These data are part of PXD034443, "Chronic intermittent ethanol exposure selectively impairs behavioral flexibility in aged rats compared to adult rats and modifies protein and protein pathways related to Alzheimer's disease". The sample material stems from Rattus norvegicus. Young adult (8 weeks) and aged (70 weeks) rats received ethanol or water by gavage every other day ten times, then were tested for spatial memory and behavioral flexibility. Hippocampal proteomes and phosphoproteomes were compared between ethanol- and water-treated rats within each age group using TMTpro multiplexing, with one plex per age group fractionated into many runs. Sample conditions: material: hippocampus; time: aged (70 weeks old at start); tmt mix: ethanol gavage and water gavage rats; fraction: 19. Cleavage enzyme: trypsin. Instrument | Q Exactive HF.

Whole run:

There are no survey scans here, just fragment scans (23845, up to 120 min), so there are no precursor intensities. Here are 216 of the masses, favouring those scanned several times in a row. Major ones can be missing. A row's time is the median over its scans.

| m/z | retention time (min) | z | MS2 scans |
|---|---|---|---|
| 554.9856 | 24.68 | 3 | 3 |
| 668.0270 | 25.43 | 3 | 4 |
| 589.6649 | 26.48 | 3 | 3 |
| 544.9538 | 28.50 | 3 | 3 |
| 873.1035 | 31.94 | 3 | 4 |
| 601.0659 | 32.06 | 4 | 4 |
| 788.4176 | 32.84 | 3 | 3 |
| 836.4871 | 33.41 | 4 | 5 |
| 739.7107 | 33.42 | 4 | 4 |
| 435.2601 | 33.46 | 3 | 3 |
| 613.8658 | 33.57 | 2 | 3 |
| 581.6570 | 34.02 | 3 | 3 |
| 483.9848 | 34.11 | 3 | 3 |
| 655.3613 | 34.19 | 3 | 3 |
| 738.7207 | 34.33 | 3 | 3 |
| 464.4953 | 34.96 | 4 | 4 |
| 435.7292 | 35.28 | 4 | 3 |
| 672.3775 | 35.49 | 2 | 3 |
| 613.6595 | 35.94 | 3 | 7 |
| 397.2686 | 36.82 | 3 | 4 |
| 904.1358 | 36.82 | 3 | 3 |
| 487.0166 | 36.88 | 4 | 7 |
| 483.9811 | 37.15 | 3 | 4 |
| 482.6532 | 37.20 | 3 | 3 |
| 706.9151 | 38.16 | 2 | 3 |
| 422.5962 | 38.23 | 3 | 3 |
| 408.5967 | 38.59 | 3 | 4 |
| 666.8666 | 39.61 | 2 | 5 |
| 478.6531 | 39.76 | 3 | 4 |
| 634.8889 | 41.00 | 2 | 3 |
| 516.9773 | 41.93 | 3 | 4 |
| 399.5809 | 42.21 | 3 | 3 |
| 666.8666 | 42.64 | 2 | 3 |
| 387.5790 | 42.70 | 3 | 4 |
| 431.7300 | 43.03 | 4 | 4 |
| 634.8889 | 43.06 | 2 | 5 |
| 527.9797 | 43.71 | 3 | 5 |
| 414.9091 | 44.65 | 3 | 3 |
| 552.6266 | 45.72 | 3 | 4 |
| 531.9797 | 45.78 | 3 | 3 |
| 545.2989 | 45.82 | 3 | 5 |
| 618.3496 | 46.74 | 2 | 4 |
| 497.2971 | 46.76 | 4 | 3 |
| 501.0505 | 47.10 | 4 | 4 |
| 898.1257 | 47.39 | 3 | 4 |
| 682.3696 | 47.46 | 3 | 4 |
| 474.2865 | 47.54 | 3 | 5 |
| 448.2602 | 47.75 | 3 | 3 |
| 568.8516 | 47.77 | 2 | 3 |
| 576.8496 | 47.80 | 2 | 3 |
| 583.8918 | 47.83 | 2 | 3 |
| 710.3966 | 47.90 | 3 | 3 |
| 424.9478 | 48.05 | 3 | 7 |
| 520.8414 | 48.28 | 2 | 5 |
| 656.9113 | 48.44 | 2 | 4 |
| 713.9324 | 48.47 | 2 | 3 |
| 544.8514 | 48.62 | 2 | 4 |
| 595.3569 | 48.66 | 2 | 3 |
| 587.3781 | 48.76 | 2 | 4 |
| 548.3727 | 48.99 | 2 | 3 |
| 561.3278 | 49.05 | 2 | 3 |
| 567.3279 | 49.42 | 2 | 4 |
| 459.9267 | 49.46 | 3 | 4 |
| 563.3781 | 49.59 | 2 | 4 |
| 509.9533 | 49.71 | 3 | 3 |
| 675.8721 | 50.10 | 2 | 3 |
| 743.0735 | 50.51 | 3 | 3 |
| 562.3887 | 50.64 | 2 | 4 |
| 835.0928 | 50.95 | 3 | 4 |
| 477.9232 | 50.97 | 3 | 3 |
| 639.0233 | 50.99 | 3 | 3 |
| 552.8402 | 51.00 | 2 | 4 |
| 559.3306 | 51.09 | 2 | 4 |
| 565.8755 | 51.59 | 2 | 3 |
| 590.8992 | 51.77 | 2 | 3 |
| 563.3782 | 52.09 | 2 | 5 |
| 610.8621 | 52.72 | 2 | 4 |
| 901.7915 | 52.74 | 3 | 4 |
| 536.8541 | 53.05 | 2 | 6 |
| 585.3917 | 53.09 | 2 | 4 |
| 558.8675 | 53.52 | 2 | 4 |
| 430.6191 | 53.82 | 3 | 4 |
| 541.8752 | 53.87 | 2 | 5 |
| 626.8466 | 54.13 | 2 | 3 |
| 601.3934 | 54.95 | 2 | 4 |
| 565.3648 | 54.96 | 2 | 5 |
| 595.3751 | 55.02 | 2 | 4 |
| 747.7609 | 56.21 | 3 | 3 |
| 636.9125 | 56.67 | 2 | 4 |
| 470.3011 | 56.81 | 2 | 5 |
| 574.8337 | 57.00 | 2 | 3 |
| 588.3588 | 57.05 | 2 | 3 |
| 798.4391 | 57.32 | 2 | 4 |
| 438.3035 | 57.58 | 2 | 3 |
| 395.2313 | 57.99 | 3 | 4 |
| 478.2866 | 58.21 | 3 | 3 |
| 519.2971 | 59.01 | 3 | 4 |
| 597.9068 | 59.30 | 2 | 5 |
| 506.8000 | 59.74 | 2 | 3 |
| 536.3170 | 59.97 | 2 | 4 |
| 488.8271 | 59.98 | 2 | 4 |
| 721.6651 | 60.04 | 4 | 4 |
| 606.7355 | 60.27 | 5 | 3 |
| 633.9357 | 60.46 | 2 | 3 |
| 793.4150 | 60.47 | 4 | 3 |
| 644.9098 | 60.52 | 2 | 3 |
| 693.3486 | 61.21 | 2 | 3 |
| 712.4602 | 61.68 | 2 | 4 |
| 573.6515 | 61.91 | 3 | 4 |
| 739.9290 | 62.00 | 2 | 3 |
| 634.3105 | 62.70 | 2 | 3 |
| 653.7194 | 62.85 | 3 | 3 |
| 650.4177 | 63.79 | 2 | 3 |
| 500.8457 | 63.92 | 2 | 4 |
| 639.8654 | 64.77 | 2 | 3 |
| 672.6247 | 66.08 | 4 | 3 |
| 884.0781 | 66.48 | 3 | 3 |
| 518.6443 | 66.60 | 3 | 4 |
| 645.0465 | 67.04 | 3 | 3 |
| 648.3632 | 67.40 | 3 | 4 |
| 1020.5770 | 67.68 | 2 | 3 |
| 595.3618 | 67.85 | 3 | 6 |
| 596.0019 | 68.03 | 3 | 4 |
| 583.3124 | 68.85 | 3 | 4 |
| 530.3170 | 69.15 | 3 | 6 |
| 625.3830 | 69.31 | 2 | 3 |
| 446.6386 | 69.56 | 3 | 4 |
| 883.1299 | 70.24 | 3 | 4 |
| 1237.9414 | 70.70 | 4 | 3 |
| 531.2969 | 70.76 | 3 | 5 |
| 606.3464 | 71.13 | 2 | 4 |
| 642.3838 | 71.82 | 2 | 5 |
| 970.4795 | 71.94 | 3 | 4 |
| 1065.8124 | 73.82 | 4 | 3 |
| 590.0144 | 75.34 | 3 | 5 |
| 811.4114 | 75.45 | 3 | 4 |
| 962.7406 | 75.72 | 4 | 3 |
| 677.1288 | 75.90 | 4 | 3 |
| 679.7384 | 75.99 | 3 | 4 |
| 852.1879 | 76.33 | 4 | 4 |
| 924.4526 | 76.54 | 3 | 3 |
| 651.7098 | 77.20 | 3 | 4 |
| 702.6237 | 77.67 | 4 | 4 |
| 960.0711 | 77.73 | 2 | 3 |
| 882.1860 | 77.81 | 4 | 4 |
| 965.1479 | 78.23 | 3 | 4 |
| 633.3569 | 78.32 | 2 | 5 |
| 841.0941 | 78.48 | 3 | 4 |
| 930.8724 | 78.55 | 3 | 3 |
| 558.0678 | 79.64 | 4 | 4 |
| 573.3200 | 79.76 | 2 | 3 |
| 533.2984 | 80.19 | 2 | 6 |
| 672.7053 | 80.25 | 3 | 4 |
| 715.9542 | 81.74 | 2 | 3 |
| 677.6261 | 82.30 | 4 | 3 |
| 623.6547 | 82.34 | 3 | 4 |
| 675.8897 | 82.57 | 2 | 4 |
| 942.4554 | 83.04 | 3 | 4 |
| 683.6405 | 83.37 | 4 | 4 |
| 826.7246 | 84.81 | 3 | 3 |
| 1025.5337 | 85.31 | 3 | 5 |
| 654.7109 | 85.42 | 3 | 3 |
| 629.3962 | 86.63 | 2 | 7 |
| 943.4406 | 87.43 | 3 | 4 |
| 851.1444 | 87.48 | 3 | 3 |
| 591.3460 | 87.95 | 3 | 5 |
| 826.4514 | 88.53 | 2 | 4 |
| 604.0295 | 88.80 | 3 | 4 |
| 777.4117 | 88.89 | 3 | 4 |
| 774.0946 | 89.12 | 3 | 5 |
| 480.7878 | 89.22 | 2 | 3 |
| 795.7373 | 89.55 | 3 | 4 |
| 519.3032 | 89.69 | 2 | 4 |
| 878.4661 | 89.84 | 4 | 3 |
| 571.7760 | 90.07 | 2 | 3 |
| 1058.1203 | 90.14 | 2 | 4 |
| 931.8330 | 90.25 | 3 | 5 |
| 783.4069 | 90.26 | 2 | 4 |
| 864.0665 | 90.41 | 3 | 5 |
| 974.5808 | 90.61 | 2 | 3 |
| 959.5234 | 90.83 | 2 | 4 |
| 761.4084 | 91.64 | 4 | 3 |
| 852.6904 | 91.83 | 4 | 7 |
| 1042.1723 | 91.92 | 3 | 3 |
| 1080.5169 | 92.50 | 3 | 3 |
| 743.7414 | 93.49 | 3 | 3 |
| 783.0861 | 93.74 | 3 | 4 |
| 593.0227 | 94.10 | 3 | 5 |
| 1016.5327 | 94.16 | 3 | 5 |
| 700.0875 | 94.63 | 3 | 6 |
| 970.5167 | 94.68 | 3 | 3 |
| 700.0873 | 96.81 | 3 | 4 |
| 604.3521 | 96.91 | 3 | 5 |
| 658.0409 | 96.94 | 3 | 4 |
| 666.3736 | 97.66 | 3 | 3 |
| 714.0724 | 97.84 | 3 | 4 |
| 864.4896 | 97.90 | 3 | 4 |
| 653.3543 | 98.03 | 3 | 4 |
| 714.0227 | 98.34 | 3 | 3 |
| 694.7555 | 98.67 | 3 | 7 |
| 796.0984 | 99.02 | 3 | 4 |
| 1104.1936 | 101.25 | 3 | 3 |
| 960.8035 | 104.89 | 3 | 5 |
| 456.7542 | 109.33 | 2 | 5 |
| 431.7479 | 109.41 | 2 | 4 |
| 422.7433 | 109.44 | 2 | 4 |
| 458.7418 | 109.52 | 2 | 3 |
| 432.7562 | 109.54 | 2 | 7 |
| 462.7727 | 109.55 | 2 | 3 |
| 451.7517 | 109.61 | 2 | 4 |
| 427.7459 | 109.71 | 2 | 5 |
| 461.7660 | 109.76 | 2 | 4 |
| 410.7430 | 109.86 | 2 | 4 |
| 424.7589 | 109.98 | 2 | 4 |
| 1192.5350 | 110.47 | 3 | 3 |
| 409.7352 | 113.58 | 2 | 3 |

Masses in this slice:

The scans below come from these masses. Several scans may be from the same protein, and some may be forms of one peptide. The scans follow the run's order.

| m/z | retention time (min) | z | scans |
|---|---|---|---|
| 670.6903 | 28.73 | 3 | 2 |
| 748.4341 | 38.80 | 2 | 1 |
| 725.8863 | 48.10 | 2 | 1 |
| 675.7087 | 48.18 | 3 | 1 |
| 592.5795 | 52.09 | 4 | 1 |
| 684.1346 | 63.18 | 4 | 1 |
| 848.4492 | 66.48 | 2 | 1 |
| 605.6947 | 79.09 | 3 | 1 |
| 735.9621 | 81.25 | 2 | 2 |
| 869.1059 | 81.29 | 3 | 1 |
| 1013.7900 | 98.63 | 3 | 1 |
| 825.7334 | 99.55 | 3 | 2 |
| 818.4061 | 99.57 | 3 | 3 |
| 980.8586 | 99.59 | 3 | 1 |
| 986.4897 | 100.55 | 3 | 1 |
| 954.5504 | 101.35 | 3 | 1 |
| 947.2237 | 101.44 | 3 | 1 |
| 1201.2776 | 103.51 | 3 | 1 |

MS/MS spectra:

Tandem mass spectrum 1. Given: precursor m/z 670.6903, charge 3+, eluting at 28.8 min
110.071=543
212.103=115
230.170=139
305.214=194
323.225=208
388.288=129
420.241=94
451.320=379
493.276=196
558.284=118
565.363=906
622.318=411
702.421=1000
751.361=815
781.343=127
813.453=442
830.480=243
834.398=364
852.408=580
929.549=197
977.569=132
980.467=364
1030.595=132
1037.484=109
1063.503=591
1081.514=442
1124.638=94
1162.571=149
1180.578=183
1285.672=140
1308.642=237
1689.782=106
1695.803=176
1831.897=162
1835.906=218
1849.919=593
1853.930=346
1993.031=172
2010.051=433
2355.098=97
Assignment: (tmtpro)-GMEETQTVQHNK(tmtpro), probability 0.99
Fragment annotation:
110.071,H immonium
305.214,cleaved tag
451.320,y1
493.276,b2
565.363,y2
622.318,b3
702.421,y3
751.361,b4
813.453,y4-NH3
830.480,y4
834.398,b5-H2O
852.408,b5
929.549,y5
980.467,b6
1030.595,y6
1063.503,b7-H2O
1081.514,b7
1162.571,b8-H2O
1180.578,b8
1308.642,b9
2010.051,precursor

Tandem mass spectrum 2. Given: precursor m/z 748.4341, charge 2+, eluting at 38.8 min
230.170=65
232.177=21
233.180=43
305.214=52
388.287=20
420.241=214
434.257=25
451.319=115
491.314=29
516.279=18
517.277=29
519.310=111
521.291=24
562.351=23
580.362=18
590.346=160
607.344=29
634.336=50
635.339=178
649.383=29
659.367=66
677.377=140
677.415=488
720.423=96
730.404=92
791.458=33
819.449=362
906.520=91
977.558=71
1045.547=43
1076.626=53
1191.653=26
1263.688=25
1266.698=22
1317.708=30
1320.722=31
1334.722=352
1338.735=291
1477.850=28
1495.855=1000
Assignment: (tmtpro)-DVASAAPEK(tmtpro), probability 0.99
Fragment annotation:
305.214,cleaved tag
420.241,b1
451.319,y1
491.314,a2
519.310,b2
562.351,a3
580.362,y2
590.346,b3
649.383,a4
659.367,b4-H2O
677.377,b4
677.415,y3
730.404,b5-H2O
791.458,a6
819.449,b6
906.520,y6
977.558,y7
1045.547,b8
1076.626,y8
1495.855,precursor

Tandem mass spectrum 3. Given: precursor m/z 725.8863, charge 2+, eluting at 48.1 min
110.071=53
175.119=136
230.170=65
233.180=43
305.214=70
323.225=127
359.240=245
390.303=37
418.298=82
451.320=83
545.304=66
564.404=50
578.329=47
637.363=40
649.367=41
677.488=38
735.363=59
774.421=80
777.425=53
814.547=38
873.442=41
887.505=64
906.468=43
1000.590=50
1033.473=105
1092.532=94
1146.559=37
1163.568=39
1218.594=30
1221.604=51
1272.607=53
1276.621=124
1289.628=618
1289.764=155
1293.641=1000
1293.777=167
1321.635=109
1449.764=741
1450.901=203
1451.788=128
Assignment: (tmtpro)-LC(cam)AQEADALR, probability 0.99
Fragment annotation:
175.119,y1
305.214,cleaved tag
359.240,y3
390.303,a1
418.298,b1
545.304,y5
578.329,b2
649.367,b3
777.425,b4
873.442,y8
906.468,b5
1033.473,y9
1092.532,b7
1163.568,b8

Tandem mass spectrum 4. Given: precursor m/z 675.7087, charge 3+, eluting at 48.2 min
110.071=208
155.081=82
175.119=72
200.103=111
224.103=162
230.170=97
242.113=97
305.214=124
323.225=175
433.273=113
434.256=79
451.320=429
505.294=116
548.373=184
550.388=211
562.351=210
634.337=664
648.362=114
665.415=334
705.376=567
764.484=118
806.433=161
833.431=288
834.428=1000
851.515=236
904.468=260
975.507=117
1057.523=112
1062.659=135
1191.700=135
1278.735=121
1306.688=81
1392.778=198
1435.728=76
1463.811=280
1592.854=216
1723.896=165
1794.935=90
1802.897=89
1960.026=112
Assignment: (tmtpro)-QSQGEPGSVSVDVK(tmtpro), probability 0.99
Fragment annotation:
155.081,internal PG
224.103,internal PGS-H2O
242.113,internal PGS
305.214,cleaved tag
433.273,b1
451.320,y1
550.388,y2
648.362,b3
665.415,y3
764.484,y4
806.433,a5
834.428,b5
851.515,y5
1057.523,b8-H2O
1191.700,y9
1592.854,y13

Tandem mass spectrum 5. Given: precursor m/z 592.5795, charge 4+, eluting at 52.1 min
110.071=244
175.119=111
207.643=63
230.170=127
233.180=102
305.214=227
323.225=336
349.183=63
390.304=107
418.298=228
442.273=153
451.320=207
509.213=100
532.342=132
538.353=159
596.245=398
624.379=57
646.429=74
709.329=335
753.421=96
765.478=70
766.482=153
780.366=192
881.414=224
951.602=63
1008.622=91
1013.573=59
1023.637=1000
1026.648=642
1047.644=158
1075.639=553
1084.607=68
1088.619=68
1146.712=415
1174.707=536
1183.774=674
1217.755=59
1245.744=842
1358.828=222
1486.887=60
Assignment: unidentified

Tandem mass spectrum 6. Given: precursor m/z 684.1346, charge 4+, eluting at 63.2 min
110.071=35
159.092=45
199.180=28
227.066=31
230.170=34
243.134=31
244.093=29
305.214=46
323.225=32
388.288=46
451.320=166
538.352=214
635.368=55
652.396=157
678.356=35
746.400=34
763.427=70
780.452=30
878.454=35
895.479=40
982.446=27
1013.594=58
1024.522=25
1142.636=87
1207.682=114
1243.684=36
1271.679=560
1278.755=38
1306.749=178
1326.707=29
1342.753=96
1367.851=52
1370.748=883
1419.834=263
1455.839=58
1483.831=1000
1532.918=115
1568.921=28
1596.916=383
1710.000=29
Assignment: (tmtpro)-K(tmtpro)M(ox)EEEVLLLEDQNSK(tmtpro), probability 0.99
Fragment annotation:
243.134,internal LE
244.093,internal DQ
305.214,cleaved tag
451.320,y1
538.352,y2
635.368,y3-NH3
652.396,y3
763.427,y4-NH3
780.452,y4
878.454,y5-NH3
895.479,y5
1013.594,b3
1024.522,y6
1142.636,b4
1207.682,b5-CH4SO
1243.684,a5
1271.679,b5
1306.749,b6-CH4SO
1342.753,a6
1370.748,b6
1419.834,b7-CH4SO
1455.839,a7
1483.831,b7
1532.918,b8-CH4SO
1568.921,a8
1596.916,b8
1710.000,b9

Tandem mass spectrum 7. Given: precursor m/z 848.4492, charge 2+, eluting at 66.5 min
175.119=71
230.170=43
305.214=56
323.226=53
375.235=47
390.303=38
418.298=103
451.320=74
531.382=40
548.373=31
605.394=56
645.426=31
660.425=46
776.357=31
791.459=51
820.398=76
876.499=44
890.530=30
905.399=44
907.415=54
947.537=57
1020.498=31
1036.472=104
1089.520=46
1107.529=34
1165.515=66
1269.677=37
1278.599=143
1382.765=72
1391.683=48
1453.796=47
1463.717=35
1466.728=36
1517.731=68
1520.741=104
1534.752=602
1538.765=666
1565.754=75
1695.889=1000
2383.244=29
Assignment: (tmtpro)-LLESEAMNESLR, probability 0.99
Fragment annotation:
175.119,y1
305.214,cleaved tag
375.235,y3
390.303,a1
418.298,b1
531.382,b2
660.425,b3
820.398,y7
876.499,b5
947.537,b6
1036.472,y9
1165.515,y10
1278.599,y11
1695.889,precursor

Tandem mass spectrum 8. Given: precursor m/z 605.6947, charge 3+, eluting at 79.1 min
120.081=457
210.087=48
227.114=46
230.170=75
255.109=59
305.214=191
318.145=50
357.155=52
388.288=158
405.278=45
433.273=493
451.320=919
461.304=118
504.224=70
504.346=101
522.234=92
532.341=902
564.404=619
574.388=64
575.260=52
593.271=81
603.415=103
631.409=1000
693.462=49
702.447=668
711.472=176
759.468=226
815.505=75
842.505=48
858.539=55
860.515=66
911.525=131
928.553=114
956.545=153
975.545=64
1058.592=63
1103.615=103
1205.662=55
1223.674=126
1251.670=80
Assignment: (tmtpro)-QVVAGTN(-nh3)FFIK(tmtpro), probability 0.90
Fragment annotation:
120.081,F immonium
305.214,cleaved tag
405.278,a1
433.273,b1
451.320,y1
504.346,a2
532.341,b2
564.404,y2
603.415,a3
631.409,b3
693.462,y3-H2O
702.447,b4
711.472,y3
759.468,b5
842.505,b6-H2O
858.539,y4
860.515,b6
1223.674,a9
1251.670,b9

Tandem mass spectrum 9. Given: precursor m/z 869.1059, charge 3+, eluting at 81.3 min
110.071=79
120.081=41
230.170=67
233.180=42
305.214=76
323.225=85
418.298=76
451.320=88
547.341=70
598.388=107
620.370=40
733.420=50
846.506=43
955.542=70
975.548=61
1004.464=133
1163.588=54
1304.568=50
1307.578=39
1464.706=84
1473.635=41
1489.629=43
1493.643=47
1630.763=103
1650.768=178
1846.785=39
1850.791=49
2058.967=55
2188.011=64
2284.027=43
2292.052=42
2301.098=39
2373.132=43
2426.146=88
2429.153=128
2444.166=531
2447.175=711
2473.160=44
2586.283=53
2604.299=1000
Assignment: (tmtpro)-IEWLESHQDADIEDFK(tmtpro), carrying a sodium ion in place of a proton (+21.982 Da) at an undetermined site, probability 0.90
Fragment annotation:
110.071,H immonium
120.081,F immonium
305.214,cleaved tag
418.298,b1
451.320,y1
547.341,b2
598.388,y2
733.420,b3
846.506,b4
955.542,y5
975.548,b5
1004.464,b14²⁺
1464.706,b9
1630.763,y11
1650.768,b11
2058.967,y14
2188.011,y15

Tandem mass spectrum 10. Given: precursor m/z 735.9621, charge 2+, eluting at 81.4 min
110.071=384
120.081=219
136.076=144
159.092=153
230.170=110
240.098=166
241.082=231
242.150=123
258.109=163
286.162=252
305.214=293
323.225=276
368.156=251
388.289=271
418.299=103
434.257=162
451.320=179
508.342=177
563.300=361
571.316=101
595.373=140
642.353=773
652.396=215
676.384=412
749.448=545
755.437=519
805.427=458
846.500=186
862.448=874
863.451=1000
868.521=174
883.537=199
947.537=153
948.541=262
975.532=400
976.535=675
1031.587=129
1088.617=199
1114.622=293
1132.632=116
Assignment: none found

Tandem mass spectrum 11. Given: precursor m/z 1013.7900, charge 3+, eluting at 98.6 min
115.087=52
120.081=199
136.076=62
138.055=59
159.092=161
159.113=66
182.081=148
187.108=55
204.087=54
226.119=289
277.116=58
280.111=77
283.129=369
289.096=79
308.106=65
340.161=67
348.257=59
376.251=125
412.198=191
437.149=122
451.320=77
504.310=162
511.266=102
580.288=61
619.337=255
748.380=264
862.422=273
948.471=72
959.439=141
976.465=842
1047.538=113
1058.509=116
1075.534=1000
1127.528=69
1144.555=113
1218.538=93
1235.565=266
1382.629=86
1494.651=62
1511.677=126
Assignment: (tmtpro)-AQDENNVC(cam)FEC(cam)GAFNPQWVSVTY, probability 0.99
Fragment annotation:
120.081,F immonium
136.076,Y immonium
159.092,W immonium
159.113,internal VS-CO
182.081,y1
187.108,internal VS
226.119,internal PQ
280.111,internal C(cam)F-CO
283.129,y2
289.096,internal C(cam)GA
308.106,internal C(cam)F
340.161,internal NPQ
348.257,a1
376.251,b1
412.198,internal PQW
437.149,internal C(cam)FE
504.310,b2
511.266,internal PQWV
619.337,b3
748.380,b4
862.422,b5
948.471,a6
959.439,b6-NH3
976.465,b6
1047.538,a7
1058.509,b7-NH3
1075.534,b7
1218.538,b8-NH3
1235.565,b8
1382.629,b9
1494.651,b10-NH3
1511.677,b10

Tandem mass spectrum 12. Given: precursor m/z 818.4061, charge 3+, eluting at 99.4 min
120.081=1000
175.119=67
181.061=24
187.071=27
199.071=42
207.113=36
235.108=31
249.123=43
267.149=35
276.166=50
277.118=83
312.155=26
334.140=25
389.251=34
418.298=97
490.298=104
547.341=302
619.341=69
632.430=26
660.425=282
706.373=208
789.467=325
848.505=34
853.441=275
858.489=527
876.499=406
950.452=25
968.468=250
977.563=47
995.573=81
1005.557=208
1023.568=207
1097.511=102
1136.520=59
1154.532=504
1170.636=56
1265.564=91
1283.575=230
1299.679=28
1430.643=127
Assignment: (tmtpro)-IEIESFFEGEDFSETLTR, probability 0.99
Fragment annotation:
120.081,F immonium
175.119,y1
187.071,internal EG
207.113,internal SF-CO
235.108,internal SF
249.123,internal FE-CO
276.166,y2
277.118,internal FE
334.140,internal FEG
389.251,y3
418.298,b1
490.298,y4
547.341,b2
619.341,y5
632.430,a3
660.425,b3
706.373,y6
789.467,b4
848.505,a5
853.441,y7
858.489,b5-H2O
876.499,b5
950.452,y8-H2O
968.468,y8
995.573,a6
1005.557,b6-H2O
1023.568,b6
1097.511,y9
1136.520,y10-H2O
1154.532,y10
1170.636,b7
1265.564,y11-H2O
1283.575,y11
1299.679,b8
1430.643,y12

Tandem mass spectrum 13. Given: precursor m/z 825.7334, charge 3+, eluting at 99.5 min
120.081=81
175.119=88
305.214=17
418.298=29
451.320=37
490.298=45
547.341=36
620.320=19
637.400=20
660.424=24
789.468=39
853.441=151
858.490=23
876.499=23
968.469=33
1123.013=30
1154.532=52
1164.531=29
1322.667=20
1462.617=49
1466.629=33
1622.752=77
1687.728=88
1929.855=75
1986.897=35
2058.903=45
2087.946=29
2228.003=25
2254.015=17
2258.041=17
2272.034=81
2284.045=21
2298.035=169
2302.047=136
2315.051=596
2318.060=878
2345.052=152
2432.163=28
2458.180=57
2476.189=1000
Against scan 12, this peptide measures about 21.98 Da heavier. The peaks in common include scan 12's b3, b4, b5, y1, y4, y7, y8 and y10.
Assignment: (tmtpro)-IEIESFFEGEDFSETLTR and a sodium ion in place of a proton (+21.982 Da), position not fixed by the fragments, probability 0.90
Fragment annotation:
120.081,F immonium
175.119,y1
305.214,cleaved tag
418.298,b1
490.298,y4
547.341,b2
660.424,b3
789.468,b4
853.441,y7
858.490,b5-H2O
876.499,b5
968.469,y8
1154.532,y10
1622.752,b11

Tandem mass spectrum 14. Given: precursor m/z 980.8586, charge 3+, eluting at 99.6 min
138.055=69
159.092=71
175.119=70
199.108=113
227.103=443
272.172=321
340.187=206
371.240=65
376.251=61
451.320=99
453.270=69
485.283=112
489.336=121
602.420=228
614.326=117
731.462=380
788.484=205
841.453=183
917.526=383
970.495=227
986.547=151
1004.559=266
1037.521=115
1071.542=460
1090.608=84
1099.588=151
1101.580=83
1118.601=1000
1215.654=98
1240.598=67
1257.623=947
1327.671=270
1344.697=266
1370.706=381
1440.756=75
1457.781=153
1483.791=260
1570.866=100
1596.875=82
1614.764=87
Assignment: (tmtpro)-ALLEGESNPEILIWTENIENVPR, probability 0.99
Fragment annotation:
159.092,W immonium
175.119,y1
199.108,internal PE-CO
227.103,internal PE
272.172,y2
340.187,internal PEI
371.240,y3
376.251,b1
453.270,internal PEIL
485.283,y4
489.336,b2
602.420,b3
614.326,y5
731.462,b4
788.484,b5
841.453,y7
917.526,b6
970.495,y8
986.547,b7-H2O
1004.559,b7
1071.542,y9
1090.608,a8
1101.580,b8-NH3
1118.601,b8
1215.654,b9
1240.598,y10-NH3
1257.623,y10
1327.671,b10-NH3
1344.697,b10
1370.706,y11
1440.756,b11-NH3
1457.781,b11
1483.791,y12
1570.866,b12
1596.875,y13

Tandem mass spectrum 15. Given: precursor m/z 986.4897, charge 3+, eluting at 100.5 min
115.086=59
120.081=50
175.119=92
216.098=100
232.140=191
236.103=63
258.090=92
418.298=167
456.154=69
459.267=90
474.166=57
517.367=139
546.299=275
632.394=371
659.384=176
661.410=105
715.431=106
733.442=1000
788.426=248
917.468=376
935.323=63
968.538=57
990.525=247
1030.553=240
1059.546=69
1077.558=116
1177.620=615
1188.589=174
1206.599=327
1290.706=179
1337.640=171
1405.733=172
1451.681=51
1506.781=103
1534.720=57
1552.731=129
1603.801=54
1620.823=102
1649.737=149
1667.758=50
Assignment: (tmtpro)-IVDTPC(cam)SEMNTDIFLEEISQVGR, probability 0.99
Fragment annotation:
120.081,F immonium
175.119,y1
216.098,internal NT
232.140,y2
258.090,internal PC(cam)
418.298,b1
459.267,y4
474.166,internal DTPC(cam)
517.367,b2
546.299,y5
632.394,b3
659.384,y6
715.431,b4-H2O
733.442,b4
788.426,y7
917.468,y8
990.525,b6
1030.553,y9
1059.546,b7-H2O
1077.558,b7
1177.620,y10
1188.589,b8-H2O
1206.599,b8
1290.706,y11
1337.640,b9
1405.733,y12
1451.681,b10
1506.781,y13
1534.720,b11-H2O
1552.731,b11
1603.801,y14-NH3
1620.823,y14
1649.737,b12-H2O
1667.758,b12

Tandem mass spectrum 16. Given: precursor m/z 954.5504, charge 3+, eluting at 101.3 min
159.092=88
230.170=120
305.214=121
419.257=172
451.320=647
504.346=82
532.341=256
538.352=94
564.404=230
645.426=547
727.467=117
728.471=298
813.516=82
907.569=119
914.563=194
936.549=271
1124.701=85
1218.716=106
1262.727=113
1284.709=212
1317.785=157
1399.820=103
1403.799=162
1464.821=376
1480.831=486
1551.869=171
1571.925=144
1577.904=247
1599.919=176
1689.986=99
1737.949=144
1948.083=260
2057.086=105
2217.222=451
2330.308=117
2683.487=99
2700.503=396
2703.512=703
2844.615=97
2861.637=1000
Assignment: (tmtpro)-NILPATPIWAPVPNLSAELSK(tmtpro), carrying a sodium ion in place of a proton (+21.982 Da) at an undetermined site, probability 0.90
Fragment annotation:
159.092,W immonium
305.214,cleaved tag
419.257,b1
451.320,y1
504.346,a2
532.341,b2
538.352,y2
645.426,b3
813.516,b5
914.563,b6
1124.701,b8
1284.709,y9
1480.831,y11
1551.869,y12
1737.949,y13
1948.083,y15
2217.222,y18
2330.308,y19
2861.637,precursor

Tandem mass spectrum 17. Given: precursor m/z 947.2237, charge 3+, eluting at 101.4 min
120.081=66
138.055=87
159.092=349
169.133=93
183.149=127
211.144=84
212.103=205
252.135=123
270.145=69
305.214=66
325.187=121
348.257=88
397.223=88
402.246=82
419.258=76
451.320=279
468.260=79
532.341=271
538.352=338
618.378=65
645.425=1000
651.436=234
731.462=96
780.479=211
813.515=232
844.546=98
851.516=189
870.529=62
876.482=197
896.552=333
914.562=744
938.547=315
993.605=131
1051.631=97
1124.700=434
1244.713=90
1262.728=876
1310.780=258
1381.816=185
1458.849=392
Relative to scan 16, this peptide measures about 21.98 Da lighter. The peaks in common include scan 16's b1, b2, b3, b5, b6, b8, y1 and y2. Shifted by that mass: scan 16's y9 to 1262.728, y11 to 1458.849.
Assignment: (tmtpro)-NILPATPIWAPVPNLSAELSK(tmtpro), probability 0.99
Fragment annotation:
159.092,W immonium
183.149,internal LP-CO
211.144,internal LP
212.103,internal PN
252.135,internal PAT-H2O
270.145,internal PAT
305.214,cleaved tag
325.187,internal PNL
397.223,internal PIW
419.258,b1
451.320,y1
468.260,internal PIWA
532.341,b2
538.352,y2
645.425,b3
651.436,y3
780.479,y4
813.515,b5
851.516,y5
896.552,b6-H2O
914.562,b6
938.547,y6
993.605,b7-H2O
1051.631,y7
1124.700,b8
1244.713,y9-H2O
1262.728,y9
1310.780,b9
1381.816,b10
1458.849,y11

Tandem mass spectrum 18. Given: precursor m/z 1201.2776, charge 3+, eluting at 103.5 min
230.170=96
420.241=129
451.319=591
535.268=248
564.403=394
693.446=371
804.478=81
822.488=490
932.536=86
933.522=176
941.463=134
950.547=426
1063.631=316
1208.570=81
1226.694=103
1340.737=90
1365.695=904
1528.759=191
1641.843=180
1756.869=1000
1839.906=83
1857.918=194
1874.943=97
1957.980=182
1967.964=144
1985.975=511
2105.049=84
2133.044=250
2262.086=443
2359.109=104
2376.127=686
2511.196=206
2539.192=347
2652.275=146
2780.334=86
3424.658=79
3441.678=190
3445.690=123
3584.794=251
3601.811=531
Assignment: (tmtpro)-DDSYRPIVDYIDTQFENYLQEELK(tmtpro), probability 0.99
Fragment annotation:
420.241,b1
451.319,y1
535.268,b2
564.403,y2
693.446,y3
804.478,y4-H2O
822.488,y4
932.536,y5-H2O
933.522,y5-NH3
941.463,b5
950.547,y5
1063.631,y6
1226.694,y7
1340.737,y8
1365.695,b9
1528.759,b10
1641.843,b11
1756.869,b12
1839.906,b13-H2O
1857.918,b13
1957.980,a14
1967.964,b14-H2O
1985.975,b14
2105.049,a15
2133.044,b15
2262.086,b16
2359.109,b17-NH3
2376.127,b17
2511.196,a18
2539.192,b18
2652.275,b19
2780.334,b20
3601.811,precursor

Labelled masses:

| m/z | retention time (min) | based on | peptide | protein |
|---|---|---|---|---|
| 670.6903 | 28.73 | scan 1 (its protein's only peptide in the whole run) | (tmtpro)-GMEETQTVQHNK(tmtpro) | Vps37b (rests on one peptide) |
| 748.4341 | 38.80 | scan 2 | (tmtpro)-DVASAAPEK(tmtpro) | Poldip2 |
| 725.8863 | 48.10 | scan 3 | (tmtpro)-LC(cam)AQEADALR | Synm |
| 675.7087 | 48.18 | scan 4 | (tmtpro)-QSQGEPGSVSVDVK(tmtpro) | Synm |
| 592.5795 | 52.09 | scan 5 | no label | - |
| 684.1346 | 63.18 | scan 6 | (tmtpro)-K(tmtpro)M(ox)EEEVLLLEDQNSK(tmtpro) | Myh10 |
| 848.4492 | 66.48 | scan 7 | (tmtpro)-LLESEAMNESLR | Kif21b |
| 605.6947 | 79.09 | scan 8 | (tmtpro)-QVVAGTN(-nh3)FFIK(tmtpro) | Cstb |
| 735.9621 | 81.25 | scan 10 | no label | - |
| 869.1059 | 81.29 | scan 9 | (tmtpro)-IEWLESHQDADIEDFK(tmtpro) plus a sodium ion in place of a proton (+21.982 Da), site not determined | Hspa5 |
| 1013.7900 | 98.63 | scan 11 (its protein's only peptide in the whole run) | (tmtpro)-AQDENNVC(cam)FEC(cam)GAFNPQWVSVTY | Arfgap1 (rests on one peptide) |
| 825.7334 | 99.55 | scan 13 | (tmtpro)-IEIESFFEGEDFSETLTR + a sodium ion in place of a proton (+21.982 Da) (site open) | Hspa5 |
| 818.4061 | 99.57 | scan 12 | (tmtpro)-IEIESFFEGEDFSETLTR | Hspa5 |
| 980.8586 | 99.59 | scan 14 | (tmtpro)-ALLEGESNPEILIWTENIENVPR | Synm |
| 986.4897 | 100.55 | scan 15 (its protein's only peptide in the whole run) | (tmtpro)-IVDTPC(cam)SEMNTDIFLEEISQVGR | Npepl1 (rests on one peptide) |
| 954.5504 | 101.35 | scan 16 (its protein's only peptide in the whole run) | (tmtpro)-NILPATPIWAPVPNLSAELSK(tmtpro) with a sodium ion in place of a proton (+21.982 Da); the site is not settled | Sec24b (rests on one peptide) |
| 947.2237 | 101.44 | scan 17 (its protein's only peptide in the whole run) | (tmtpro)-NILPATPIWAPVPNLSAELSK(tmtpro) | Sec24b (rests on one peptide) |
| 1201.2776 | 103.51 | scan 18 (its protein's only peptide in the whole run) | (tmtpro)-DDSYRPIVDYIDTQFENYLQEELK(tmtpro) | Septin8 (rests on one peptide) |

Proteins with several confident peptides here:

- Scans 3, 4 and 14: 3 peptides of Synemin (Synm, G3V9G5). These scans cover residues 229-238, 313-335 and 972-985 of its 1557 residues.
- Scans 9, 12 and 13: 2 peptides of Endoplasmic reticulum chaperone BiP (Hspa5, P06761). These scans cover residues 307-324 and 602-617 of its 654 residues.